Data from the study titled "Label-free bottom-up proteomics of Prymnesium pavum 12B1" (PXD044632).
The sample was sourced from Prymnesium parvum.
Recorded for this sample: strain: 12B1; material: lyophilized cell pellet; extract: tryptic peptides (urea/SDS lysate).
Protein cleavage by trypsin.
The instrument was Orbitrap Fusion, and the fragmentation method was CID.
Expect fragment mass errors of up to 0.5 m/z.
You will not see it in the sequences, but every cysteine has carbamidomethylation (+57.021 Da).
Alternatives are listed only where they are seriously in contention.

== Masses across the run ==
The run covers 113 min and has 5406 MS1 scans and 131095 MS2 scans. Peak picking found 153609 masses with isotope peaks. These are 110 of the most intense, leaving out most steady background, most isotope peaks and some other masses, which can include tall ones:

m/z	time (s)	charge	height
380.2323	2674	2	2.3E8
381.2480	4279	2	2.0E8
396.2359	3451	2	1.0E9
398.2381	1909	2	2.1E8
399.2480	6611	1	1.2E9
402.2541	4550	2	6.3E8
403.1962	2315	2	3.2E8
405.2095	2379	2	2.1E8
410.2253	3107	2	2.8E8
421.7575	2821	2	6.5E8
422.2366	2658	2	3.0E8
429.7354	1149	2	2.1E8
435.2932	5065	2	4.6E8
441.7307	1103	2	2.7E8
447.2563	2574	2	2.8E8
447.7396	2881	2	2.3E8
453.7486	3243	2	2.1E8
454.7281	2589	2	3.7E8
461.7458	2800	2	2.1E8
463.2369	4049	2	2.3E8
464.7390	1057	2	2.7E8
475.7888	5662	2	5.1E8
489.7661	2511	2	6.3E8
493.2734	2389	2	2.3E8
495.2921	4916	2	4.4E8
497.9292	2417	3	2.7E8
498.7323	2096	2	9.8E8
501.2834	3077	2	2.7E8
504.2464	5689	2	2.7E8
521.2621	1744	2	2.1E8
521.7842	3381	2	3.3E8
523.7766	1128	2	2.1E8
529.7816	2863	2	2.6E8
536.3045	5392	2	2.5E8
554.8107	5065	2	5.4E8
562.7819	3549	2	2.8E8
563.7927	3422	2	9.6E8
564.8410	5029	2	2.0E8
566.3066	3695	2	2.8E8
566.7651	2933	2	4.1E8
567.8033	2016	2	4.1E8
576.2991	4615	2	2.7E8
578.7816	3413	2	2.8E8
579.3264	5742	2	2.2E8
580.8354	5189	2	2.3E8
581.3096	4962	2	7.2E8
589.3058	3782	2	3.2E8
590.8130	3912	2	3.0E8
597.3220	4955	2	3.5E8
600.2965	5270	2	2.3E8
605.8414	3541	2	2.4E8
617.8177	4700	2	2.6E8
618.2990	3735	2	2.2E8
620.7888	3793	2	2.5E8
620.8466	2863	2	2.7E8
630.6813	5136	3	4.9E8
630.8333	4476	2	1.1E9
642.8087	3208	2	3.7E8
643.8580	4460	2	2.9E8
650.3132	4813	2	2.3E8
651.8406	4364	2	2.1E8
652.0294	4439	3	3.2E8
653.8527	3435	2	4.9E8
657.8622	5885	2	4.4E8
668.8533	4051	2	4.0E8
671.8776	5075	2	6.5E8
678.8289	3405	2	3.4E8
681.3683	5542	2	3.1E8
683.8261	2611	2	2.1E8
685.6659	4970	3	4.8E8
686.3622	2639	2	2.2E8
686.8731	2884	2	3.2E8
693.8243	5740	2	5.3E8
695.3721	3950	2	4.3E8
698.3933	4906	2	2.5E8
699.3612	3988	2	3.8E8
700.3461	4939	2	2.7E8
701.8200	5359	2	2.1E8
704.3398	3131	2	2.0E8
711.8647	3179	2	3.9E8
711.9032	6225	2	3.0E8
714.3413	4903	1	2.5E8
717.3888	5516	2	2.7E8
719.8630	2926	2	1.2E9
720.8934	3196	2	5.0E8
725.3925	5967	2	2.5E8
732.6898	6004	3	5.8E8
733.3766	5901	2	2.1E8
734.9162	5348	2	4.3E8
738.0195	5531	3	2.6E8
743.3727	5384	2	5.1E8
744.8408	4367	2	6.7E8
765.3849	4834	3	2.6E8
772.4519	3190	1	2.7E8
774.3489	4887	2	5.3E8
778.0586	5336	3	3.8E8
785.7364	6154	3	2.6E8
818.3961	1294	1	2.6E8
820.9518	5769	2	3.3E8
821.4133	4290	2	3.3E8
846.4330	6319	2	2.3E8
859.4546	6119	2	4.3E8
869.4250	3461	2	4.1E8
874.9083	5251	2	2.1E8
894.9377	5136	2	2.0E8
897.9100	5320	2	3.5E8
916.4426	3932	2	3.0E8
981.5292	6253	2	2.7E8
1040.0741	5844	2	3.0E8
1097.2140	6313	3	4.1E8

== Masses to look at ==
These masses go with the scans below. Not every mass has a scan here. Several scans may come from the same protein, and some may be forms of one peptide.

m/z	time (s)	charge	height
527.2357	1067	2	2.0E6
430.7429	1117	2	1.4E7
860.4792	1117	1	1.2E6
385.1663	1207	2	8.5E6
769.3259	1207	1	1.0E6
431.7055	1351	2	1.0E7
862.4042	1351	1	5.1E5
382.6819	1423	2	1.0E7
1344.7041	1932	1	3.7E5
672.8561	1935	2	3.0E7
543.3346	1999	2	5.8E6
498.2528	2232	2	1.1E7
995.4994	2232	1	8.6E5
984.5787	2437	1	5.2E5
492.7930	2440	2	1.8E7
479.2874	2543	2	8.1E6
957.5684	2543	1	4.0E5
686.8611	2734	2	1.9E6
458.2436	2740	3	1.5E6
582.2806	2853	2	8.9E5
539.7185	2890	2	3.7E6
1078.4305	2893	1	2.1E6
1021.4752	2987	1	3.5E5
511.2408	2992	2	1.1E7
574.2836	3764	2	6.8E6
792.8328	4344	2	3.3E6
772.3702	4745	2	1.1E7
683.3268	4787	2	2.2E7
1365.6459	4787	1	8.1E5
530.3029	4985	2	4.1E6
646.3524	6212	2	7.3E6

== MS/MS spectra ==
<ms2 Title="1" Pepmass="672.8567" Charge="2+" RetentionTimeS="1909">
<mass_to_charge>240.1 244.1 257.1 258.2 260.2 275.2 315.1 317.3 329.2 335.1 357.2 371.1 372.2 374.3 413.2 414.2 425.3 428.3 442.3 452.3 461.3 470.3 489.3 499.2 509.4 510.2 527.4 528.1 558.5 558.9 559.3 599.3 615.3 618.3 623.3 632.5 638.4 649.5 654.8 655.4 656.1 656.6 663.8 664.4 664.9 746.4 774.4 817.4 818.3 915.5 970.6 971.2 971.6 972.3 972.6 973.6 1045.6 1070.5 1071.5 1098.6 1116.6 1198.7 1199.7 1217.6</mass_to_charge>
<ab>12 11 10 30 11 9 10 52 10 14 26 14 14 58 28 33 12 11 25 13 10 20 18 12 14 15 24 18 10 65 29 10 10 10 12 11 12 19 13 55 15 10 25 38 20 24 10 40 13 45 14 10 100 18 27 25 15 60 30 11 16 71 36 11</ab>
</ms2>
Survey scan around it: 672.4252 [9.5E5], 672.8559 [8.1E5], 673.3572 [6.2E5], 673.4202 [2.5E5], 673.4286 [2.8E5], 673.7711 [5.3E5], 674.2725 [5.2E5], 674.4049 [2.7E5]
Marked peaks:
- 971.6: b9
- 1198.7: b11
- 558.9: y10++
- 1070.5: b10
- 374.3: y3
- 1199.7: b11 isotope
- 1071.5: b10 isotope
- 258.2: y2-NH3
- 357.2: y3-NH3
- 663.8: precursor-H2O++
- 489.3: y4
- 1116.6: y10
- 1045.6: y9
- 1098.6: y10-H2O
- 618.3: y5
- 774.4: y6
- 275.2: y2
Suggested sequence: VEATGLREDVQK
Reliability: firm
Alternative assignments: none
Source protein: Uncharacterized protein (AB1Y20_022036, A0AB34JER3)

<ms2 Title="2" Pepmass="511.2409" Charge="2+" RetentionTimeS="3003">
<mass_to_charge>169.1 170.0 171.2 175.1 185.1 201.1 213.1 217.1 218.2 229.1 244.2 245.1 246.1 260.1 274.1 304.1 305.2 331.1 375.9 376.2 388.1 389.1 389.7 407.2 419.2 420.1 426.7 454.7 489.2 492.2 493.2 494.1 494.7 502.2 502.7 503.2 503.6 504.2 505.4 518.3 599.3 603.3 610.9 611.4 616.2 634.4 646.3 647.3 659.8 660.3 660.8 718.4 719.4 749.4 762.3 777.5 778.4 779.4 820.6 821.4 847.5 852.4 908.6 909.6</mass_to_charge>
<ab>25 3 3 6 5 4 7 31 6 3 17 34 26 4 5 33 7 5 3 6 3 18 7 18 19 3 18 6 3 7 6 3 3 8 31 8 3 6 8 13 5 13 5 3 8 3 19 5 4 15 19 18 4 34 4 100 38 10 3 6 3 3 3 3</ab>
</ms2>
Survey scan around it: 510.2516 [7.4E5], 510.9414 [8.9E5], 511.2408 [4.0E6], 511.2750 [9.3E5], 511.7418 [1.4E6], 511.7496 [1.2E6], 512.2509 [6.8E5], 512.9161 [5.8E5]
Marked peaks:
- 777.5: y6
- 778.4: y6 isotope
- 245.1: b2
- 304.1: y2
- 217.1: a2
- 646.3: y5
- 419.2: y3
- 718.4: b6
- 389.1: y6++
- 518.3: y4
- 603.3: b5
- 502.2: precursor-H2O++
- 175.1: y1
- 376.2: b3
- 454.7: y7++
- 647.3: y5 isotope
- 719.4: b6 isotope
- 420.1: y3 isotope
- 908.6: y7
- 847.5: b7
Suggested sequence: LMMQVDER
Reliability: firm
Alternative assignments: none
Source protein: ABC transporter domain-containing protein (AB1Y20_005507, A0AB34J6F6)

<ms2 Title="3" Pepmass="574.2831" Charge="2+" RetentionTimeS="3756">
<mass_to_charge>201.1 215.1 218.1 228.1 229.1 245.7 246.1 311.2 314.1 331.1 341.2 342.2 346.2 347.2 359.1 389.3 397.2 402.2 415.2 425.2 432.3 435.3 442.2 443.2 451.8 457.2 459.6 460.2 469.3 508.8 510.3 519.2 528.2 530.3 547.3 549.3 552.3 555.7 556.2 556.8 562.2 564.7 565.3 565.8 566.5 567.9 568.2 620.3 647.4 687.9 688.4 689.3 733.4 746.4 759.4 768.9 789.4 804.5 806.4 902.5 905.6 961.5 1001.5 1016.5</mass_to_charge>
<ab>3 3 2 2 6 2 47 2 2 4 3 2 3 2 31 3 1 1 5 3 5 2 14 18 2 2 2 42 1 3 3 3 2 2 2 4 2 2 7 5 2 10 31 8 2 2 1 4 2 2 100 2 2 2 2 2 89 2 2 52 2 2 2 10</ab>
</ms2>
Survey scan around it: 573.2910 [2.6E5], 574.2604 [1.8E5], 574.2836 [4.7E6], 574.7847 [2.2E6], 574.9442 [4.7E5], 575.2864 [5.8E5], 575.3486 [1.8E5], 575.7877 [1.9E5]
Marked peaks:
- 688.4: y6
- 789.4: y7
- 902.5: y8
- 246.1: b2
- 460.2: b4
- 565.3: precursor-H2O++
- 359.1: b3
- 443.2: b4-NH3
- 442.2: b4-H2O
- 1016.5: y9
- 229.1: b2-NH3
- 432.3: a4
- 331.1: a3
- 341.2: b3-H2O
- 508.8: y9++
- 389.3: y3
- 228.1: b2-H2O
- 689.3: y6 isotope
- 451.8: y8++
- 759.4: b7
- 1001.5: b9
Suggested sequence: MNITPSDLEK
Reliability: firm
Alternative assignments: none
Source protein: Uncharacterized protein (AB1Y20_022036, A0AB34JER3)

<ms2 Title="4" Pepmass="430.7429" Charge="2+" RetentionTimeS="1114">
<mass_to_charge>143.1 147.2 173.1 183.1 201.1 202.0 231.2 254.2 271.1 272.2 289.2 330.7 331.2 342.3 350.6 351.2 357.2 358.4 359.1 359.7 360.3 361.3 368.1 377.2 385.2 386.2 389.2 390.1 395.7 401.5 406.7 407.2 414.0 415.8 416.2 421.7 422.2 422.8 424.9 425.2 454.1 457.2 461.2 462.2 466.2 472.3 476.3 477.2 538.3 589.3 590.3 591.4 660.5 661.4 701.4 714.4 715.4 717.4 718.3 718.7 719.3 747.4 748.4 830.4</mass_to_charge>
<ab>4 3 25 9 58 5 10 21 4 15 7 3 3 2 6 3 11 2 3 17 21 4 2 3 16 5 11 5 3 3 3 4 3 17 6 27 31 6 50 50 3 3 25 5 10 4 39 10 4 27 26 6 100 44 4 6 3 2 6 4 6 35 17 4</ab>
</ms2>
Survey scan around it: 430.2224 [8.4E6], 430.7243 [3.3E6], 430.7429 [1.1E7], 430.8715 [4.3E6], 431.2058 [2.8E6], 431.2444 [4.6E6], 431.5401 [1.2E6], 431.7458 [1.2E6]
Marked peaks:
- 660.5: y7
- 201.1: b2
- 661.4: y7 isotope
- 476.3: y5
- 747.4: y8
- 422.2: precursor-H2O++
- 589.3: y6
- 173.1: a2
- 254.2: b3-H2O
- 748.4: y8 isotope
- 385.2: b4
- 272.2: b3
- 357.2: a4
- 389.2: y4
- 477.2: y5 isotope
- 183.1: b2-H2O
- 714.4: b8
- 386.2: b4 isotope
- 472.3: b5
- 715.4: b8 isotope
- 330.7: y7++
- 147.2: y1
Suggested sequence: ISALSGGQK
Reliability: firm
Alternative assignments: none
Source protein: ABC transporter domain-containing protein (AB1Y20_005507, A0AB34J6F6)

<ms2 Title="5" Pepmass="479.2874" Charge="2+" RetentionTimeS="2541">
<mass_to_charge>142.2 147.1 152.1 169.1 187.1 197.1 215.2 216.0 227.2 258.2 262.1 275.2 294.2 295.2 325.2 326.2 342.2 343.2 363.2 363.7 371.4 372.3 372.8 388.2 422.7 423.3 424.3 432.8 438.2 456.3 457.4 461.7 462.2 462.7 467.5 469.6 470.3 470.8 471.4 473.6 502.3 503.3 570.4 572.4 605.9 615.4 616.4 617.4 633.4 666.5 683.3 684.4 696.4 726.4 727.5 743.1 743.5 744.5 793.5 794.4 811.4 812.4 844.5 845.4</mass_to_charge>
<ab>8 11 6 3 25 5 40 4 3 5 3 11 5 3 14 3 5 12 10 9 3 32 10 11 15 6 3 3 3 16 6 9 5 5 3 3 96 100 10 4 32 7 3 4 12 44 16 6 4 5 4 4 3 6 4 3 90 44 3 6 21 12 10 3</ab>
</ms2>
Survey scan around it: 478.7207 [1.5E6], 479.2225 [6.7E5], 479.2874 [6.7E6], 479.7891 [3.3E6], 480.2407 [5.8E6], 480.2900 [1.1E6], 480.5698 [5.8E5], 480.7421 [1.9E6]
Marked peaks:
- 470.8: precursor-H2O++
- 743.5: y6
- 615.4: y5
- 744.5: y6 isotope
- 215.2: b2
- 372.3: y6++
- 502.3: y4
- 187.1: a2
- 811.4: b7
- 616.4: y5 isotope
- 456.3: b4
- 422.7: y7++
- 325.2: b3-H2O
- 812.4: b7 isotope
- 343.2: b3
- 275.2: y2
- 147.1: y1
- 388.2: y3
- 844.5: y7
- 503.3: y4 isotope
- 457.4: b4 isotope
- 726.4: y6-NH3
- 794.4: b7-NH3
- 258.2: y2-NH3
- 197.1: b2-H2O
- 666.5: b6-NH3
- 683.3: b6
- 570.4: b5
- 793.5: b7-H2O
- 438.2: b4-H2O
- 845.4: y7 isotope
Suggested sequence: LTQLNIQK
Reliability: firm
Alternative assignments: none
Source protein: ABC transporter domain-containing protein (AB1Y20_005507, A0AB34J6F6)

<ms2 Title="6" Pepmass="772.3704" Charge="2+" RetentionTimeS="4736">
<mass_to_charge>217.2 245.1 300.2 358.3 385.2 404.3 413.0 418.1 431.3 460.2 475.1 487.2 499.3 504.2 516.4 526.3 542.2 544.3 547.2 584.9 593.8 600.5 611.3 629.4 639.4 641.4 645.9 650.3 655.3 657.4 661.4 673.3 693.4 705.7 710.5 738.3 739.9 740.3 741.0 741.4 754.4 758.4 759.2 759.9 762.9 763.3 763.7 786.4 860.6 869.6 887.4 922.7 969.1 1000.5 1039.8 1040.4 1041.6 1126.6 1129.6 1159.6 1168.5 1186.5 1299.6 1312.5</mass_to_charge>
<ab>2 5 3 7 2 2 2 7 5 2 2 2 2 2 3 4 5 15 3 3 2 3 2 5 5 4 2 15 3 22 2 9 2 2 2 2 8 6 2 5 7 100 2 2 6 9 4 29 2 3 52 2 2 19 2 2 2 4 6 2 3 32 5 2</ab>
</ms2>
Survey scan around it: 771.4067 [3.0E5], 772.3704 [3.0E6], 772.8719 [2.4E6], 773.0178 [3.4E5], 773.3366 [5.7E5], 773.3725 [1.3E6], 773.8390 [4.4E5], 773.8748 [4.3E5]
Marked peaks:
- 758.4: y7
- 887.4: y8
- 1186.5: y11
- 786.4: b7
- 657.4: b6
- 1000.5: y9
- 544.3: b5
- 650.3: y12++
- 763.3: precursor-H2O++
- 418.1: y4
- 358.3: b3
- 740.3: y7-H2O
- 1129.6: y10
- 639.4: b6-H2O
- 629.4: a6
- 1299.6: y12
- 245.1: b2
- 641.4: y12-H2O++
- 526.3: b5-H2O
- 1126.6: b10
- 547.2: y5
- 516.4: a5
- 1168.5: y11-H2O
- 759.2: y7 isotope
- 1312.5: b12
- 217.2: a2
- 661.4: y6
Suggested sequence: MLIGELEPNEGEGR
Reliability: firm
Alternative assignments: none
Source protein: ABC transporter domain-containing protein (AB1Y20_005507, A0AB34J6F6)

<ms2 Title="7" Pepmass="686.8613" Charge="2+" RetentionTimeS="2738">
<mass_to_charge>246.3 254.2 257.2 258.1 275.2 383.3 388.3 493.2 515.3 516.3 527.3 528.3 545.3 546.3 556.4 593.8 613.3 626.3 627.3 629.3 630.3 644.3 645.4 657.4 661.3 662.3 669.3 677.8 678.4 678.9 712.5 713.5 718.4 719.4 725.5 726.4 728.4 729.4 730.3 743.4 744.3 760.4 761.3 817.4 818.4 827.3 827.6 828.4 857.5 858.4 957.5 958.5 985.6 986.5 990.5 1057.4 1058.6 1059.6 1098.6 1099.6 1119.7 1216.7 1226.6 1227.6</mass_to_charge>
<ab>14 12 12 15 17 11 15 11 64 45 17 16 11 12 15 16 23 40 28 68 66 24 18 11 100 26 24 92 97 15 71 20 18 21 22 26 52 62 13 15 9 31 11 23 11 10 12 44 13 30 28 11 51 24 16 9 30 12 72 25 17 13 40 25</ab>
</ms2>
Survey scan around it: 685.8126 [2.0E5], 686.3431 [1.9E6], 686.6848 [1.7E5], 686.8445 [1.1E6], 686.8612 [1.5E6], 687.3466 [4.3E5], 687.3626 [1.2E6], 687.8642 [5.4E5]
Marked peaks:
- 661.3: b5
- 677.8: precursor-H2O++
- 1098.6: b10
- 712.5: y7
- 985.6: b9
- 1226.6: b11
- 760.4: b6
- 957.5: a9
- 662.3: b5 isotope
- 1227.6: b11 isotope
- 1099.6: b10 isotope
- 644.3: b5-NH3
- 986.5: b9 isotope
- 613.3: y6
- 817.4: b7
- 713.5: y7 isotope
- 275.2: y2
- 1119.7: y10
- 990.5: y9
- 743.4: b6-NH3
- 258.1: y2-NH3
- 388.3: y3
- 556.4: y5
- 1216.7: y11
- 257.2: y2-H2O
- 546.3: b4
- 254.2: b2
- 818.4: b7 isotope
- 383.3: b3
- 761.3: b6 isotope
- 744.3: b6-NH3 isotope
Suggested sequence: RPEYDVGPALQK
Reliability: firm
Alternative assignments: none
Source protein: ABC transporter domain-containing protein (AB1Y20_005507, A0AB34J6F6)

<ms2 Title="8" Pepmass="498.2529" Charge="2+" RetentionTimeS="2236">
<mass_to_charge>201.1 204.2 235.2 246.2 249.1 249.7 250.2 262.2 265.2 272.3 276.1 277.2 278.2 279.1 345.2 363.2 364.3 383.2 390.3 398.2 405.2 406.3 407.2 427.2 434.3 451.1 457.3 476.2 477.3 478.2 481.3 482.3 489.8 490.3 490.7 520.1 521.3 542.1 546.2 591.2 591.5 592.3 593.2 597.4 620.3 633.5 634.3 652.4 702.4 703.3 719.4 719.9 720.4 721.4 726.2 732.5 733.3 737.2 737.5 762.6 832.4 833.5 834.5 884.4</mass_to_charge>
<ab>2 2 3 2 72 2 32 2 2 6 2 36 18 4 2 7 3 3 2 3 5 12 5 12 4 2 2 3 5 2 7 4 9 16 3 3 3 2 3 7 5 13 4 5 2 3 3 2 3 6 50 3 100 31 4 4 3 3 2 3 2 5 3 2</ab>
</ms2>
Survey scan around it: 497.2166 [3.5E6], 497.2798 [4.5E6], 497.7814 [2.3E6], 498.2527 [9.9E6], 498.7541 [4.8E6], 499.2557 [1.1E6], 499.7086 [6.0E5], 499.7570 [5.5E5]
Marked peaks:
- 720.4: b6
- 249.1: a2
- 719.4: y6
- 277.2: b2
- 721.4: b6 isotope
- 363.2: y3
- 703.3: b6-NH3
- 405.2: b3
- 520.1: b4
- 476.2: y4
- 276.1: y2
- 345.2: y3-H2O
Suggested sequence: YIQDLSEK
Reliability: firm
Alternative assignments: none
Source protein: ABC transporter domain-containing protein (AB1Y20_005507, A0AB34J6F6)

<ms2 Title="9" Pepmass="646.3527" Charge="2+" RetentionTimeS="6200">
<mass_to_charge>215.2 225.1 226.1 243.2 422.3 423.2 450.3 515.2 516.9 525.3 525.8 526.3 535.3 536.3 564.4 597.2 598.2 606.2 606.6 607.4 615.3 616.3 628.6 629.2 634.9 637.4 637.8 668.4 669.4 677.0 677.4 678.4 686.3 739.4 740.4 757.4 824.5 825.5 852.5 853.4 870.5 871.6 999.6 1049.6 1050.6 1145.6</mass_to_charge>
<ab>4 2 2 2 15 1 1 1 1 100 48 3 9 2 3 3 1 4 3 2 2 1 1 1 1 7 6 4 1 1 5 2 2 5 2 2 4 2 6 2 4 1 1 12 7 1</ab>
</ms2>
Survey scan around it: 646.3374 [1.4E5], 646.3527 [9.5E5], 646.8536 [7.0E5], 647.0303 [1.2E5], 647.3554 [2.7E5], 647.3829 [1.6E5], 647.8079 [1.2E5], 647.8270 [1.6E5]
Marked peaks:
- 525.3: y9++
- 422.3: y3
- 1049.6: y9
- 535.3: y4
- 637.4: precursor-H2O++
- 1050.6: y9 isotope
- 852.5: b8-H2O
- 677.4: y6
- 739.4: b7-H2O
- 606.2: y5
- 824.5: y7
- 668.4: b6-H2O
- 870.5: b8
- 215.2: a2
- 597.2: b5-H2O
- 678.4: y6 isotope
- 853.4: b8-H2O isotope
- 757.4: b7
- 243.2: b2
- 226.1: b2-NH3
- 615.3: b5
- 825.5: y7 isotope
- 536.3: y4 isotope
- 686.3: b6
- 598.2: b5-H2O isotope
- 999.6: b9-H2O
- 423.2: y3 isotope
- 871.6: b8 isotope
- 450.3: b4-H2O
Suggested sequence: EIPQFAAIFQK
Reliability: firm
Alternative assignments: none
Source protein: Uncharacterized protein (AB1Y20_022036, A0AB34JER3)

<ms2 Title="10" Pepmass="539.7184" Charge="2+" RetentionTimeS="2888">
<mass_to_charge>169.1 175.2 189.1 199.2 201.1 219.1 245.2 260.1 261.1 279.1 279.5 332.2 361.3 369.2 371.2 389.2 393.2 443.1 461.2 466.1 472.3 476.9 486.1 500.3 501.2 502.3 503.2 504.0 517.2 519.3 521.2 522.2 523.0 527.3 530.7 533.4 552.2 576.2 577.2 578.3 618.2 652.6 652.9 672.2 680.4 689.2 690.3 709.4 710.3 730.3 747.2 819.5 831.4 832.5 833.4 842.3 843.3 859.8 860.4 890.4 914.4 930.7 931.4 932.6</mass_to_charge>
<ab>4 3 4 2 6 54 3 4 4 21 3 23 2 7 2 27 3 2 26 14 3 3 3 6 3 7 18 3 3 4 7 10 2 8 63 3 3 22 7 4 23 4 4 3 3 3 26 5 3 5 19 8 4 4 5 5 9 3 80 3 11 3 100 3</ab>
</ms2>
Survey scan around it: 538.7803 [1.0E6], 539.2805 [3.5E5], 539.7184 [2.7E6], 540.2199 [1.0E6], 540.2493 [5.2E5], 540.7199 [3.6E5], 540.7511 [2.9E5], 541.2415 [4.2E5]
Marked peaks:
- 931.4: b9
- 860.4: b8
- 530.7: precursor-H2O++
- 219.1: y2
- 389.2: b4
- 690.3: y6
- 461.2: y4
- 618.2: b6
- 332.2: y3
- 576.2: y5
- 747.2: b7
- 503.2: b5
- 914.4: b9-NH3
- 843.3: b8-NH3
- 577.2: y5 isotope
- 201.1: y2-H2O
- 730.3: b7-NH3
- 842.3: b8-H2O
- 189.1: b2
- 260.1: b3
- 890.4: y8
- 672.2: y6-H2O
- 486.1: b5-NH3
- 932.6: b9 isotope
- 504.0: b5 isotope
- 371.2: b4-H2O
Suggested sequence: GMAENDEIAE
Reliability: firm
Alternative assignments: none
Source protein: Uncharacterized protein (AB1Y20_022036, A0AB34JER3)

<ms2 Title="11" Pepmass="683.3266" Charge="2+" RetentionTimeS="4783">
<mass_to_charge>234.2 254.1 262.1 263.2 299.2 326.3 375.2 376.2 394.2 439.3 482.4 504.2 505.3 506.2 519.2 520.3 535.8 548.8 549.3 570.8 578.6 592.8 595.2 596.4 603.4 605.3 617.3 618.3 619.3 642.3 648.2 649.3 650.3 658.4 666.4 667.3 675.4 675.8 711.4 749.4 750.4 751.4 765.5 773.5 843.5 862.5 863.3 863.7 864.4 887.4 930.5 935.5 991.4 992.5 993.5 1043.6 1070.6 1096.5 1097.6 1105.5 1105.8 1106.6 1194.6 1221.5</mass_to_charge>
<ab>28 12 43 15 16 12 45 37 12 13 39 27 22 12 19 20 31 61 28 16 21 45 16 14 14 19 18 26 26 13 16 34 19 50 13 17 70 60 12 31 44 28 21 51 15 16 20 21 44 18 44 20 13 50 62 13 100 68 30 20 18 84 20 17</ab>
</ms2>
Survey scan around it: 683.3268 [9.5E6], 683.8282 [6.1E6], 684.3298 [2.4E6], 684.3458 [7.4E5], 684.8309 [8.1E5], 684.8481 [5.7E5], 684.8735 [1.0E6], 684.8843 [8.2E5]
Marked peaks:
- 375.2: b3
- 262.1: b2
- 749.4: y6
- 234.2: a2
- 504.2: b4
- 519.2: y4
- 617.3: b5
- 648.2: y5
- 862.5: y7
- 991.4: y8
Suggested sequence: NFLELTEDEQK
Reliability: good
Alternative assignments: none
Source protein: ABC transporter domain-containing protein (AB1Y20_005507, A0AB34J6F6)

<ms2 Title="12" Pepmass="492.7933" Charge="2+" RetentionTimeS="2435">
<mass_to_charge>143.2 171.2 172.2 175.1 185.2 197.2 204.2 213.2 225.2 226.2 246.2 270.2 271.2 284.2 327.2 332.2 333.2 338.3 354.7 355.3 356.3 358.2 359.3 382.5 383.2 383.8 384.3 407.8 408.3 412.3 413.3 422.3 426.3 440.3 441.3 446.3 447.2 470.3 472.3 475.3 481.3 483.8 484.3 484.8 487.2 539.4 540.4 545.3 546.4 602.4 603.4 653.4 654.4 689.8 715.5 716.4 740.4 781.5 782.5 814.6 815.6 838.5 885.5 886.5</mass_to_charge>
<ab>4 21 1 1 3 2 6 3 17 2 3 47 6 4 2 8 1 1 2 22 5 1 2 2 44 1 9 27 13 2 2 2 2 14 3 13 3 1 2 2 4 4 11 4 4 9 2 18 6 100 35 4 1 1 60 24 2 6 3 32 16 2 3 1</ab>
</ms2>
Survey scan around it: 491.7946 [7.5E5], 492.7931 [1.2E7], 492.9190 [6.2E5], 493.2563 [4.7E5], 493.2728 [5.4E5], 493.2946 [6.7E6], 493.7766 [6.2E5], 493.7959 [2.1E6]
Marked peaks:
- 602.4: y7
- 715.5: y8
- 270.2: b3
- 383.2: b4
- 603.4: y7 isotope
- 814.6: y9
- 407.8: y9++
- 716.4: y8 isotope
- 355.3: a4
- 171.2: b2
- 545.3: y6
- 815.6: y9 isotope
- 440.3: b5
- 446.3: y5
- 539.4: b6
- 332.2: y4
- 781.5: b9
- 204.2: y2
- 546.4: y6 isotope
- 653.4: b7
- 143.2: a2
- 441.3: b5 isotope
- 782.5: b9 isotope
- 447.2: y5 isotope
- 885.5: y10
- 412.3: a5
- 422.3: b5-H2O
- 540.4: b6 isotope
- 838.5: b10
- 886.5: y10 isotope
- 654.4: b7 isotope
Suggested sequence: VAVIGVNGAGK
Reliability: firm
Alternative assignments: none
Source protein: ABC transporter domain-containing protein (AB1Y20_005507, A0AB34J6F6)

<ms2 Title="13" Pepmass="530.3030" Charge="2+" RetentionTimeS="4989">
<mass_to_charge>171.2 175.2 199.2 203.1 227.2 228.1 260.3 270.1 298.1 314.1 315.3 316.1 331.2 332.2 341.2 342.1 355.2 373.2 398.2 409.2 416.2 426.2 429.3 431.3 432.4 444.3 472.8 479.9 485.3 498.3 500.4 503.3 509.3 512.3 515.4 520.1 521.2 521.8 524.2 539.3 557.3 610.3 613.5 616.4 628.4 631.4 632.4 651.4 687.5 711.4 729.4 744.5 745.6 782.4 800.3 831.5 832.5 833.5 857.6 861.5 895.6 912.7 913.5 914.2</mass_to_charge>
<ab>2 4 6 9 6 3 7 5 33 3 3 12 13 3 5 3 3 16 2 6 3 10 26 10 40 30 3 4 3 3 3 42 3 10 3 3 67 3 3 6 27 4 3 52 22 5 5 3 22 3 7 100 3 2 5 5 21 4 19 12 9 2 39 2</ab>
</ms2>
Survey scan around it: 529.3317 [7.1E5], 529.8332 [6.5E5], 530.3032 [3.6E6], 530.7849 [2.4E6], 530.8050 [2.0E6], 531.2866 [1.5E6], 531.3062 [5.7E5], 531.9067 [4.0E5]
Marked peaks:
- 744.5: y8
- 521.2: precursor-H2O++
- 616.4: y6
- 503.3: y5
- 432.4: y4
- 913.5: b10
- 298.1: b3-H2O
- 444.3: b5
- 557.3: b6
- 429.3: y9++
- 628.4: b7
- 687.5: y7
- 857.6: y9
- 373.2: b4
- 331.2: y3
- 316.1: b3
- 426.2: b5-H2O
- 895.6: b10-H2O
- 203.1: b2
- 729.4: b8
- 260.3: y2
- 539.3: b6-H2O
- 175.2: a2
- 610.3: b7-H2O
- 416.2: a5
- 711.4: b8-H2O
- 355.2: b4-H2O
- 485.3: y5-H2O
- 745.6: y8 isotope
- 472.8: y10++
- 782.4: b9-H2O
Suggested sequence: DSLGALATAIK
Reliability: firm
Alternative assignments: none
Source protein: ABC transporter domain-containing protein (AB1Y20_005507, A0AB34J6F6)

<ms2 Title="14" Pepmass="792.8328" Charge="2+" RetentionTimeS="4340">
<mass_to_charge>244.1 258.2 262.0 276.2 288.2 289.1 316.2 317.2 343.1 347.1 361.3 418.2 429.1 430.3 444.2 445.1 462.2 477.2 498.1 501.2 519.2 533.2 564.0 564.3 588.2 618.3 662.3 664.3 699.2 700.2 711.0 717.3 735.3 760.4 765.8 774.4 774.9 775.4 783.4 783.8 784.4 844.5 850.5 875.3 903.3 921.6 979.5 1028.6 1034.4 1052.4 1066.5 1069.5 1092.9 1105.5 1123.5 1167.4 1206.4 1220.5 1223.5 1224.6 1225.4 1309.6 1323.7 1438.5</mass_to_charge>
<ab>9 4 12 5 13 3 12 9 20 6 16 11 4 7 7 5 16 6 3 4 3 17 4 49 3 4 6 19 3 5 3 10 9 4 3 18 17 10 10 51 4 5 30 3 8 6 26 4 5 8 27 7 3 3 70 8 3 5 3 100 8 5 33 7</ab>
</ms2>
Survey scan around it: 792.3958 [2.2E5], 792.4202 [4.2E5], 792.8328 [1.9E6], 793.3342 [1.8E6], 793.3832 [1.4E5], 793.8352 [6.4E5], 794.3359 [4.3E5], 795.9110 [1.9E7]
Marked peaks:
- 1224.6: y11
- 1123.5: y10
- 783.8: precursor-H2O++
- 1323.7: y12
- 850.5: y7
- 1066.5: y9
- 979.5: y8
- 343.1: b3-H2O
- 664.3: y6
- 533.2: y5
- 462.2: b4
- 361.3: b3
- 262.0: b2
- 418.2: y4
- 717.3: b7-H2O
- 244.1: b2-H2O
- 735.3: b7
- 1167.4: b10
- 1052.4: b9
- 903.3: b8-H2O
- 1438.5: b13
- 444.2: b4-H2O
- 347.1: y3
- 921.6: b8
- 662.3: y12++
- 1309.6: b12
- 1220.5: b11-H2O
- 276.2: y2
- 1034.4: b9-H2O
- 501.2: b5-H2O
- 258.2: y2-H2O
- 1105.5: y10-H2O
- 588.2: b6-H2O
- 519.2: b5
- 1206.4: y11-H2O
Suggested sequence: CTVTGSEWMDAAEK
Reliability: firm
Alternative assignments: none
Source protein: ABC transporter domain-containing protein (AB1Y20_005507, A0AB34J6F6)

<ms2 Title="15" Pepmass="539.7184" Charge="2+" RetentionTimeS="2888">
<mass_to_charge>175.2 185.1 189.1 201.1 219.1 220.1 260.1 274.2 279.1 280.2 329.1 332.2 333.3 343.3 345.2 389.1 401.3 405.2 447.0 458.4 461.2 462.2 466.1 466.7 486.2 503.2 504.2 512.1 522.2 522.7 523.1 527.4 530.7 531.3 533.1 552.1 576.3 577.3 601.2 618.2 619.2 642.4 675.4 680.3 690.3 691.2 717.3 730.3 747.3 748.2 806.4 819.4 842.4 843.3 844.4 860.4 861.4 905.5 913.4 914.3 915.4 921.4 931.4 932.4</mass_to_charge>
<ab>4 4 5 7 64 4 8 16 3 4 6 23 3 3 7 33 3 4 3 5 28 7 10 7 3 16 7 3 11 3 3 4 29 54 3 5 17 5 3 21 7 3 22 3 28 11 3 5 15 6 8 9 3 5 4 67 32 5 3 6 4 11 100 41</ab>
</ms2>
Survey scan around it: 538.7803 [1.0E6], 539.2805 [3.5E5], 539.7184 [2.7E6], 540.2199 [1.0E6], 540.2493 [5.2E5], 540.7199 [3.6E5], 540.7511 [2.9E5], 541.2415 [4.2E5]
Same precursor as scan 10 and at about the same time. Recurring here: that scan's b7, b8, b9, y2, y3, y4, y5 and y6.
Marked peaks:
- 931.4: b9
- 860.4: b8
- 219.1: y2
- 932.4: b9 isotope
- 389.1: b4
- 861.4: b8 isotope
- 530.7: precursor-H2O++
- 461.2: y4
- 690.3: y6
- 332.2: y3
- 618.2: b6
- 576.3: y5
- 503.2: b5
- 747.3: b7
- 691.2: y6 isotope
- 819.4: y7
- 260.1: b3
- 201.1: y2-H2O
- 462.2: y4 isotope
- 619.2: b6 isotope
- 504.2: b5 isotope
- 748.2: b7 isotope
- 843.3: b8-NH3
- 730.3: b7-NH3
- 577.3: y5 isotope
- 189.1: b2
- 486.2: b5-NH3
- 913.4: b9-H2O
- 842.4: b8-H2O
- 601.2: b6-NH3
Suggested sequence: GMAENDEIAE
Reliability: firm
Alternative assignments: none
Source protein: Uncharacterized protein (AB1Y20_022036, A0AB34JER3)

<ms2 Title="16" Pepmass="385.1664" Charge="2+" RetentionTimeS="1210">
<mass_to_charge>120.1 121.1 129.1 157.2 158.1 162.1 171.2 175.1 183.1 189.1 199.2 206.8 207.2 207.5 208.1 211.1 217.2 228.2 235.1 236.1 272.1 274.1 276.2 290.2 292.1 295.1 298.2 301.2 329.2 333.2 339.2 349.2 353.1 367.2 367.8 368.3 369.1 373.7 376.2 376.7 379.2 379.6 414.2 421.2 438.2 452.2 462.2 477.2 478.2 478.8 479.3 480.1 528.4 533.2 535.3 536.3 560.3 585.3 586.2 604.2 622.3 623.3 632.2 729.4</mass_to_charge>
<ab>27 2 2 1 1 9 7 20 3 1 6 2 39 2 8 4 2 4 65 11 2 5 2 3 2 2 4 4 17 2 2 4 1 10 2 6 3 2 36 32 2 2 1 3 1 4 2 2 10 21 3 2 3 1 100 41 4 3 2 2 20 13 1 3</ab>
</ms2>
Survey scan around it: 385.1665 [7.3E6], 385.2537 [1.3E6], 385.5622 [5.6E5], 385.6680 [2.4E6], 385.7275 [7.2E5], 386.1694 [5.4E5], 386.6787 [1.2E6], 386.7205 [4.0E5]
Marked peaks:
- 535.3: y5
- 235.1: b2
- 536.3: y5 isotope
- 207.2: a2
- 376.2: precursor-H2O++
- 622.3: y6
- 175.1: y1
- 478.2: y4
- 274.1: b3-H2O
- 452.2: a5
- 349.2: b4
- 290.2: y2
- 421.2: y3
Suggested sequence: FSGGMDR
Reliability: firm
Alternative assignments: none
Source protein: ABC transporter domain-containing protein (AB1Y20_005507, A0AB34J6F6)

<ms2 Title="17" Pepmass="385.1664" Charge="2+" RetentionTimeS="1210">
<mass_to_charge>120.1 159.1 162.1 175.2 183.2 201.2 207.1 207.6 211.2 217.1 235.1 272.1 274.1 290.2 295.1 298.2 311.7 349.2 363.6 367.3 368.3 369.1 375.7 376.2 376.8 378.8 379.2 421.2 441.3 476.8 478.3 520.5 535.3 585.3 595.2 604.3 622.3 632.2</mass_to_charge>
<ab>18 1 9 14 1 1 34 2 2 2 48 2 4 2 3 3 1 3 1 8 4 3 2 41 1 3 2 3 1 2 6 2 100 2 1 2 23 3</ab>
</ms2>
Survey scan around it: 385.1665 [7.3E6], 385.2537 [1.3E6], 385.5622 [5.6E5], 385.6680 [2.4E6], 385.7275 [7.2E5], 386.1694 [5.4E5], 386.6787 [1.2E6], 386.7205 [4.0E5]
The same precursor as scan 16 and at about the same time. The peaks in common include that scan's b2, b4, y1, y2, y3, y4, y5 and y6.
Marked peaks:
- 535.3: y5
- 235.1: b2
- 376.2: precursor-H2O++
- 207.1: a2
- 622.3: y6
- 175.2: y1
- 478.3: y4
- 274.1: b3-H2O
- 421.2: y3
- 349.2: b4
- 290.2: y2
- 604.3: y6-H2O
Suggested sequence: FSGGMDR
Reliability: firm
Alternative assignments: none
Source protein: ABC transporter domain-containing protein (AB1Y20_005507, A0AB34J6F6)

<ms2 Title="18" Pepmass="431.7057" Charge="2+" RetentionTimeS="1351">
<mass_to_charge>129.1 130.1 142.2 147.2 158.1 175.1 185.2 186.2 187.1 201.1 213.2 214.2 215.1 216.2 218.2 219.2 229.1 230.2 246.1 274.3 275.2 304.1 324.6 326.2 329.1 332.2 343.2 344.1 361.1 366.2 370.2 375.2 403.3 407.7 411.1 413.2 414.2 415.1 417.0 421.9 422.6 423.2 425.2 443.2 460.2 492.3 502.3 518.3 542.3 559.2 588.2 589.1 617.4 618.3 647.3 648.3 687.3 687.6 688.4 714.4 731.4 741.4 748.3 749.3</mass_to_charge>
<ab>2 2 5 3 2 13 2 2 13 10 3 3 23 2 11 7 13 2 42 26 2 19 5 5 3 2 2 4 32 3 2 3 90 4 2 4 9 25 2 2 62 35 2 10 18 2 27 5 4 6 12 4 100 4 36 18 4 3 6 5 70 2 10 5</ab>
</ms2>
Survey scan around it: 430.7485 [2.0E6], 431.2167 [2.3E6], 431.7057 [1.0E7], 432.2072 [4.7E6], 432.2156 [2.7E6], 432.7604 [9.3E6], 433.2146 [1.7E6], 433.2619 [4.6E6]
Marked peaks:
- 617.4: y5
- 403.3: y3
- 731.4: y6
- 422.6: precursor-H2O++
- 246.1: b2
- 361.1: b3
- 502.3: y4
- 304.1: y2
- 460.2: b4
- 175.1: y1
- 229.1: b2-NH3
- 218.2: a2
- 443.2: b4-NH3
- 559.2: b5
- 688.4: b6
- 714.4: y6-NH3
- 542.3: b5-NH3
- 618.3: y5 isotope
- 344.1: b3-NH3
- 366.2: y6++
Suggested sequence: MNDVVER
Reliability: firm
Alternative assignments: none
Source protein: Uncharacterized protein (AB1Y20_022036, A0AB34JER3)

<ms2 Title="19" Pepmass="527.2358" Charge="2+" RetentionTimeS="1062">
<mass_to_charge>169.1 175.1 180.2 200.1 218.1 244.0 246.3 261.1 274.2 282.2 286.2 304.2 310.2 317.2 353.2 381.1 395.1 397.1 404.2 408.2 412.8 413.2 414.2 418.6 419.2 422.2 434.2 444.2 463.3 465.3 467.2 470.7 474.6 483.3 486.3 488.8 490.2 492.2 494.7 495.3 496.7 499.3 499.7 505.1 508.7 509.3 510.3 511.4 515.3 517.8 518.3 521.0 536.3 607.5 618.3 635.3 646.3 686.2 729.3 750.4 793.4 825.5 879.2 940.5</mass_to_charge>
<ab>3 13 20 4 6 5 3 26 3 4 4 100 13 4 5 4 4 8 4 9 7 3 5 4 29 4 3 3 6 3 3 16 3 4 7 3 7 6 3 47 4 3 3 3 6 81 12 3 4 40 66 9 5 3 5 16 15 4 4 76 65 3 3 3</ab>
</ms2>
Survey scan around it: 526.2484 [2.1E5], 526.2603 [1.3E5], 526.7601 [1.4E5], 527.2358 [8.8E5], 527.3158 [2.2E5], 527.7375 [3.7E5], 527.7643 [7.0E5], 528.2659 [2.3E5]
Relative to scan 2, this peptide measures about 31.99 Da heavier. The peaks in common include that scan's y1, y2, y3 and y5. Shifted by that mass, divided by the ion's charge: scan 2's b3 to 408.2, b5 to 635.3, b6 to 750.4, y7 to 940.5, y7++ to 470.7.
Marked peaks:
- 304.2: y2
- 750.4: b6
- 793.4: y6
- 517.8: precursor-H2O++
- 419.2: y3
- 261.1: b2
- 635.3: b5
- 470.7: y7++
- 646.3: y5
- 175.1: y1
- 408.2: b3
- 536.3: b4
- 618.3: b5-NH3
- 286.2: y2-H2O
- 940.5: y7
Suggested sequence: LM(+15.99)M(+15.99)QVDER
Reliability: firm
Alternative assignments: none
Source protein: ABC transporter domain-containing protein (AB1Y20_005507, A0AB34J6F6)

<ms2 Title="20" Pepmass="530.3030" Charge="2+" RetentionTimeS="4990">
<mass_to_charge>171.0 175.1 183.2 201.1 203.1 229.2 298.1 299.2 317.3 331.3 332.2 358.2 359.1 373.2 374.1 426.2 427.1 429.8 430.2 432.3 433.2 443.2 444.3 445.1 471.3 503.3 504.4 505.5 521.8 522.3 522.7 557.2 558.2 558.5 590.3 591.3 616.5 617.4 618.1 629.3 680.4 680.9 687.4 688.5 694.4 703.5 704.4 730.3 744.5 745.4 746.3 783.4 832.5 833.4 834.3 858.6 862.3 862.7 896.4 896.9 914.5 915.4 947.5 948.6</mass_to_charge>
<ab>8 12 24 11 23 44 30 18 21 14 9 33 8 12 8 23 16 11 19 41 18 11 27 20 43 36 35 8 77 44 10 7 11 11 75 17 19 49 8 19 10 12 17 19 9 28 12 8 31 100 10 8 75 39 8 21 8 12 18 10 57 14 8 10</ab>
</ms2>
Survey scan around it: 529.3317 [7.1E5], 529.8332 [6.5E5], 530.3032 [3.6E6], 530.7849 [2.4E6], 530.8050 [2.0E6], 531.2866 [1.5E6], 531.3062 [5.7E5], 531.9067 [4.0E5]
The same precursor as scan 13 and at about the same time. The peaks in common include scan 13's b5, b6, y3, y4, y5, y6, y7 and y8.
Marked peaks:
- 432.3: y4
- 503.3: y5
- 744.5: y8
- 298.1: b3-H2O
- 444.3: b5
- 203.1: b2
- 426.2: b5-H2O
- 616.5: y6
- 687.4: y7
- 331.3: y3
- 175.1: a2
- 373.2: b4
- 557.2: b6
Suggested sequence: DSLGALATAIK
Reliability: firm
Alternative assignments: none
Source protein: ABC transporter domain-containing protein (AB1Y20_005507, A0AB34J6F6)

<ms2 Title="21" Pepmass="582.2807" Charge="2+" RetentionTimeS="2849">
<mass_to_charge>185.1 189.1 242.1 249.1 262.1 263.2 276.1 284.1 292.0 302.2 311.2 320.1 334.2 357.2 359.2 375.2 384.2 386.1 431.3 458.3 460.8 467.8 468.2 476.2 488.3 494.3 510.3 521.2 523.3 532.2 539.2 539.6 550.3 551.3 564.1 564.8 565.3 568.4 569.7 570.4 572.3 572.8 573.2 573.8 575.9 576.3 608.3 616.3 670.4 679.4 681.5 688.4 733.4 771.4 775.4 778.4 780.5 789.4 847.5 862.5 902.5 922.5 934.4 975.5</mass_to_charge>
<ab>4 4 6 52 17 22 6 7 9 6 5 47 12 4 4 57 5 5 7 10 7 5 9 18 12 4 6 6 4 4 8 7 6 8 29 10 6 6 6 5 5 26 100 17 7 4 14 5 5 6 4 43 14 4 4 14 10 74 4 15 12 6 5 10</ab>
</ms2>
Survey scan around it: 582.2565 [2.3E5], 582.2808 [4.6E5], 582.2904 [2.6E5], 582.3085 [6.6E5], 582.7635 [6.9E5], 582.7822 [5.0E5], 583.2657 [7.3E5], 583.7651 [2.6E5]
Against scan 3, this peptide measures about 16.00 Da heavier. Shared peaks include that scan's y6, y7 and y8. Moved by the same mass: that scan's b2 to 262.1, b3 to 375.2, b4 to 476.2, b7 to 775.4.
Marked peaks:
- 789.4: y7
- 375.2: b3
- 688.4: y6
- 476.2: b4
- 262.1: b2
- 902.5: y8
- 458.3: b4-H2O
- 276.1: y2
- 670.4: y6-H2O
- 775.4: b7
- 771.4: y7-H2O
- 357.2: b3-H2O
Suggested sequence: M(+15.99)NITPSDLEK
Reliability: firm
Alternative assignments: none
Source protein: Uncharacterized protein (AB1Y20_022036, A0AB34JER3)

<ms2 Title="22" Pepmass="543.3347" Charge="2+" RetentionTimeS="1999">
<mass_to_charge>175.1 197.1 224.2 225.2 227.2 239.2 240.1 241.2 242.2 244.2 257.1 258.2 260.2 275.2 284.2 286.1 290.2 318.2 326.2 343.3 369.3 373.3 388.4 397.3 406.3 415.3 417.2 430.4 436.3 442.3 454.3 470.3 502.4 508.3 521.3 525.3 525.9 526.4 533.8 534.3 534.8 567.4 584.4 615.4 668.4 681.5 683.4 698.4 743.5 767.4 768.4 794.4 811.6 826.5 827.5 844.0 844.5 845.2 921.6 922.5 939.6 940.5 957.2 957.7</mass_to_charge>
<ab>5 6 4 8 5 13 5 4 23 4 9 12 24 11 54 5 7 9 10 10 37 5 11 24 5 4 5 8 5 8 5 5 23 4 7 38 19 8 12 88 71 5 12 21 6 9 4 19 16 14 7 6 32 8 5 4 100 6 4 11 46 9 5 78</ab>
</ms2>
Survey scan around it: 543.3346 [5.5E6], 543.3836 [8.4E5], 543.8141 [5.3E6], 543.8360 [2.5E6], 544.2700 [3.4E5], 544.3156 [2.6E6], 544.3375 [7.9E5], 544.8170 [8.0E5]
Against scan 5, the neutral mass is about 128.09 Da heavier. Shared peaks include scan 5's y2, y3, y4, y5, y6 and y7. Moved by the same mass: scan 5's b2 to 343.3 (b3 here), b4 to 584.4 (b5 here), b5 to 698.4 (b6 here), b6 to 811.6 (b7 here), b7 to 939.6 (b8 here).
Marked peaks:
- 844.5: y7
- 534.3: precursor-H2O++
- 957.7: y8
- 939.6: b8
- 811.6: b7
- 502.4: y4
- 242.2: b2
- 615.4: y5
- 698.4: b6
- 743.5: y6
- 258.2: y2-NH3
- 584.4: b5
- 275.2: y2
- 388.4: y3
- 922.5: b8-NH3
- 326.2: b3-NH3
- 343.3: b3
- 940.5: b8 isotope
- 681.5: b6-NH3
- 257.1: y2-H2O
- 225.2: b2-NH3
- 826.5: y7-H2O
- 454.3: b4-NH3
- 567.4: b5-NH3
- 224.2: b2-H2O
- 921.6: b8-H2O
Suggested sequence: KLTQLNIQK
Reliability: firm
Alternative assignments: none
Source protein: ABC transporter domain-containing protein (AB1Y20_005507, A0AB34J6F6)

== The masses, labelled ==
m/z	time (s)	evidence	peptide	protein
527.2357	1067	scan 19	LM(+15.99)M(+15.99)QVDER	ABC transporter domain-containing protein (A0AB34J6F6)
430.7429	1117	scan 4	ISALSGGQK	ABC transporter domain-containing protein (A0AB34J6F6)
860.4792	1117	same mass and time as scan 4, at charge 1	ISALSGGQK	ABC transporter domain-containing protein (A0AB34J6F6)
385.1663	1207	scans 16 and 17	FSGGMDR	ABC transporter domain-containing protein (A0AB34J6F6)
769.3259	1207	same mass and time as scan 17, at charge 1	FSGGMDR	ABC transporter domain-containing protein (A0AB34J6F6)
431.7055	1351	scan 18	MNDVVER	Uncharacterized protein (A0AB34JER3)
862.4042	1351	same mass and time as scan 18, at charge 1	MNDVVER	Uncharacterized protein (A0AB34JER3)
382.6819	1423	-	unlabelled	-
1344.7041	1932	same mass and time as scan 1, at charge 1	VEATGLREDVQK	Uncharacterized protein (A0AB34JER3)
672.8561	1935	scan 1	VEATGLREDVQK	Uncharacterized protein (A0AB34JER3)
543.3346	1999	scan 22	KLTQLNIQK	ABC transporter domain-containing protein (A0AB34J6F6)
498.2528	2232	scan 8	YIQDLSEK	ABC transporter domain-containing protein (A0AB34J6F6)
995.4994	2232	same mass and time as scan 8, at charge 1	YIQDLSEK	ABC transporter domain-containing protein (A0AB34J6F6)
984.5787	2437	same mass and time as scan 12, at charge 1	VAVIGVNGAGK	ABC transporter domain-containing protein (A0AB34J6F6)
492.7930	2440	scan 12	VAVIGVNGAGK	ABC transporter domain-containing protein (A0AB34J6F6)
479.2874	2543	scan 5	LTQLNIQK	ABC transporter domain-containing protein (A0AB34J6F6)
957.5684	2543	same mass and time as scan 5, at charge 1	LTQLNIQK	ABC transporter domain-containing protein (A0AB34J6F6)
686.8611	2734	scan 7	RPEYDVGPALQK	ABC transporter domain-containing protein (A0AB34J6F6)
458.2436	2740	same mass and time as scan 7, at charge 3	RPEYDVGPALQK	ABC transporter domain-containing protein (A0AB34J6F6)
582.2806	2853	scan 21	M(+15.99)NITPSDLEK	Uncharacterized protein (A0AB34JER3)
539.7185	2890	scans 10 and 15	GMAENDEIAE	Uncharacterized protein (A0AB34JER3)
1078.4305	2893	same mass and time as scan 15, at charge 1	GMAENDEIAE	Uncharacterized protein (A0AB34JER3)
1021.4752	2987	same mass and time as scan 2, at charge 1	LMMQVDER	ABC transporter domain-containing protein (A0AB34J6F6)
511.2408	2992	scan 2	LMMQVDER	ABC transporter domain-containing protein (A0AB34J6F6)
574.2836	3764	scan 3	MNITPSDLEK	Uncharacterized protein (A0AB34JER3)
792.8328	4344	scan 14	CTVTGSEWMDAAEK	ABC transporter domain-containing protein (A0AB34J6F6)
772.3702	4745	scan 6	MLIGELEPNEGEGR	ABC transporter domain-containing protein (A0AB34J6F6)
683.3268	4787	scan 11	NFLELTEDEQK	ABC transporter domain-containing protein (A0AB34J6F6)
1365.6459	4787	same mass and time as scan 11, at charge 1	NFLELTEDEQK	ABC transporter domain-containing protein (A0AB34J6F6)
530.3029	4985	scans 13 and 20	DSLGALATAIK	ABC transporter domain-containing protein (A0AB34J6F6)
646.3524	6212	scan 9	EIPQFAAIFQK	Uncharacterized protein (A0AB34JER3)

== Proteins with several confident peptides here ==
- Scans 1, 3, 9, 10, 15, 18 and 21: 5 peptides of Uncharacterized protein (AB1Y20_022036, A0AB34JER3). These scans cover residues 4-10, 37-46, 179-201 and 405-414 of its 414 residues.
- Scans 2, 4, 5, 6, 7, 8, 11, 12, 13, 14, 16, 17, 19, 20 and 22: 12 peptides of ABC transporter domain-containing protein (AB1Y20_005507, A0AB34J6F6). These scans cover residues 560-567, 676-686, 692-705, 743-749, 755-765, 824-843, 855-863, 880-888, 916-926 and 957-970 of its 1045 residues.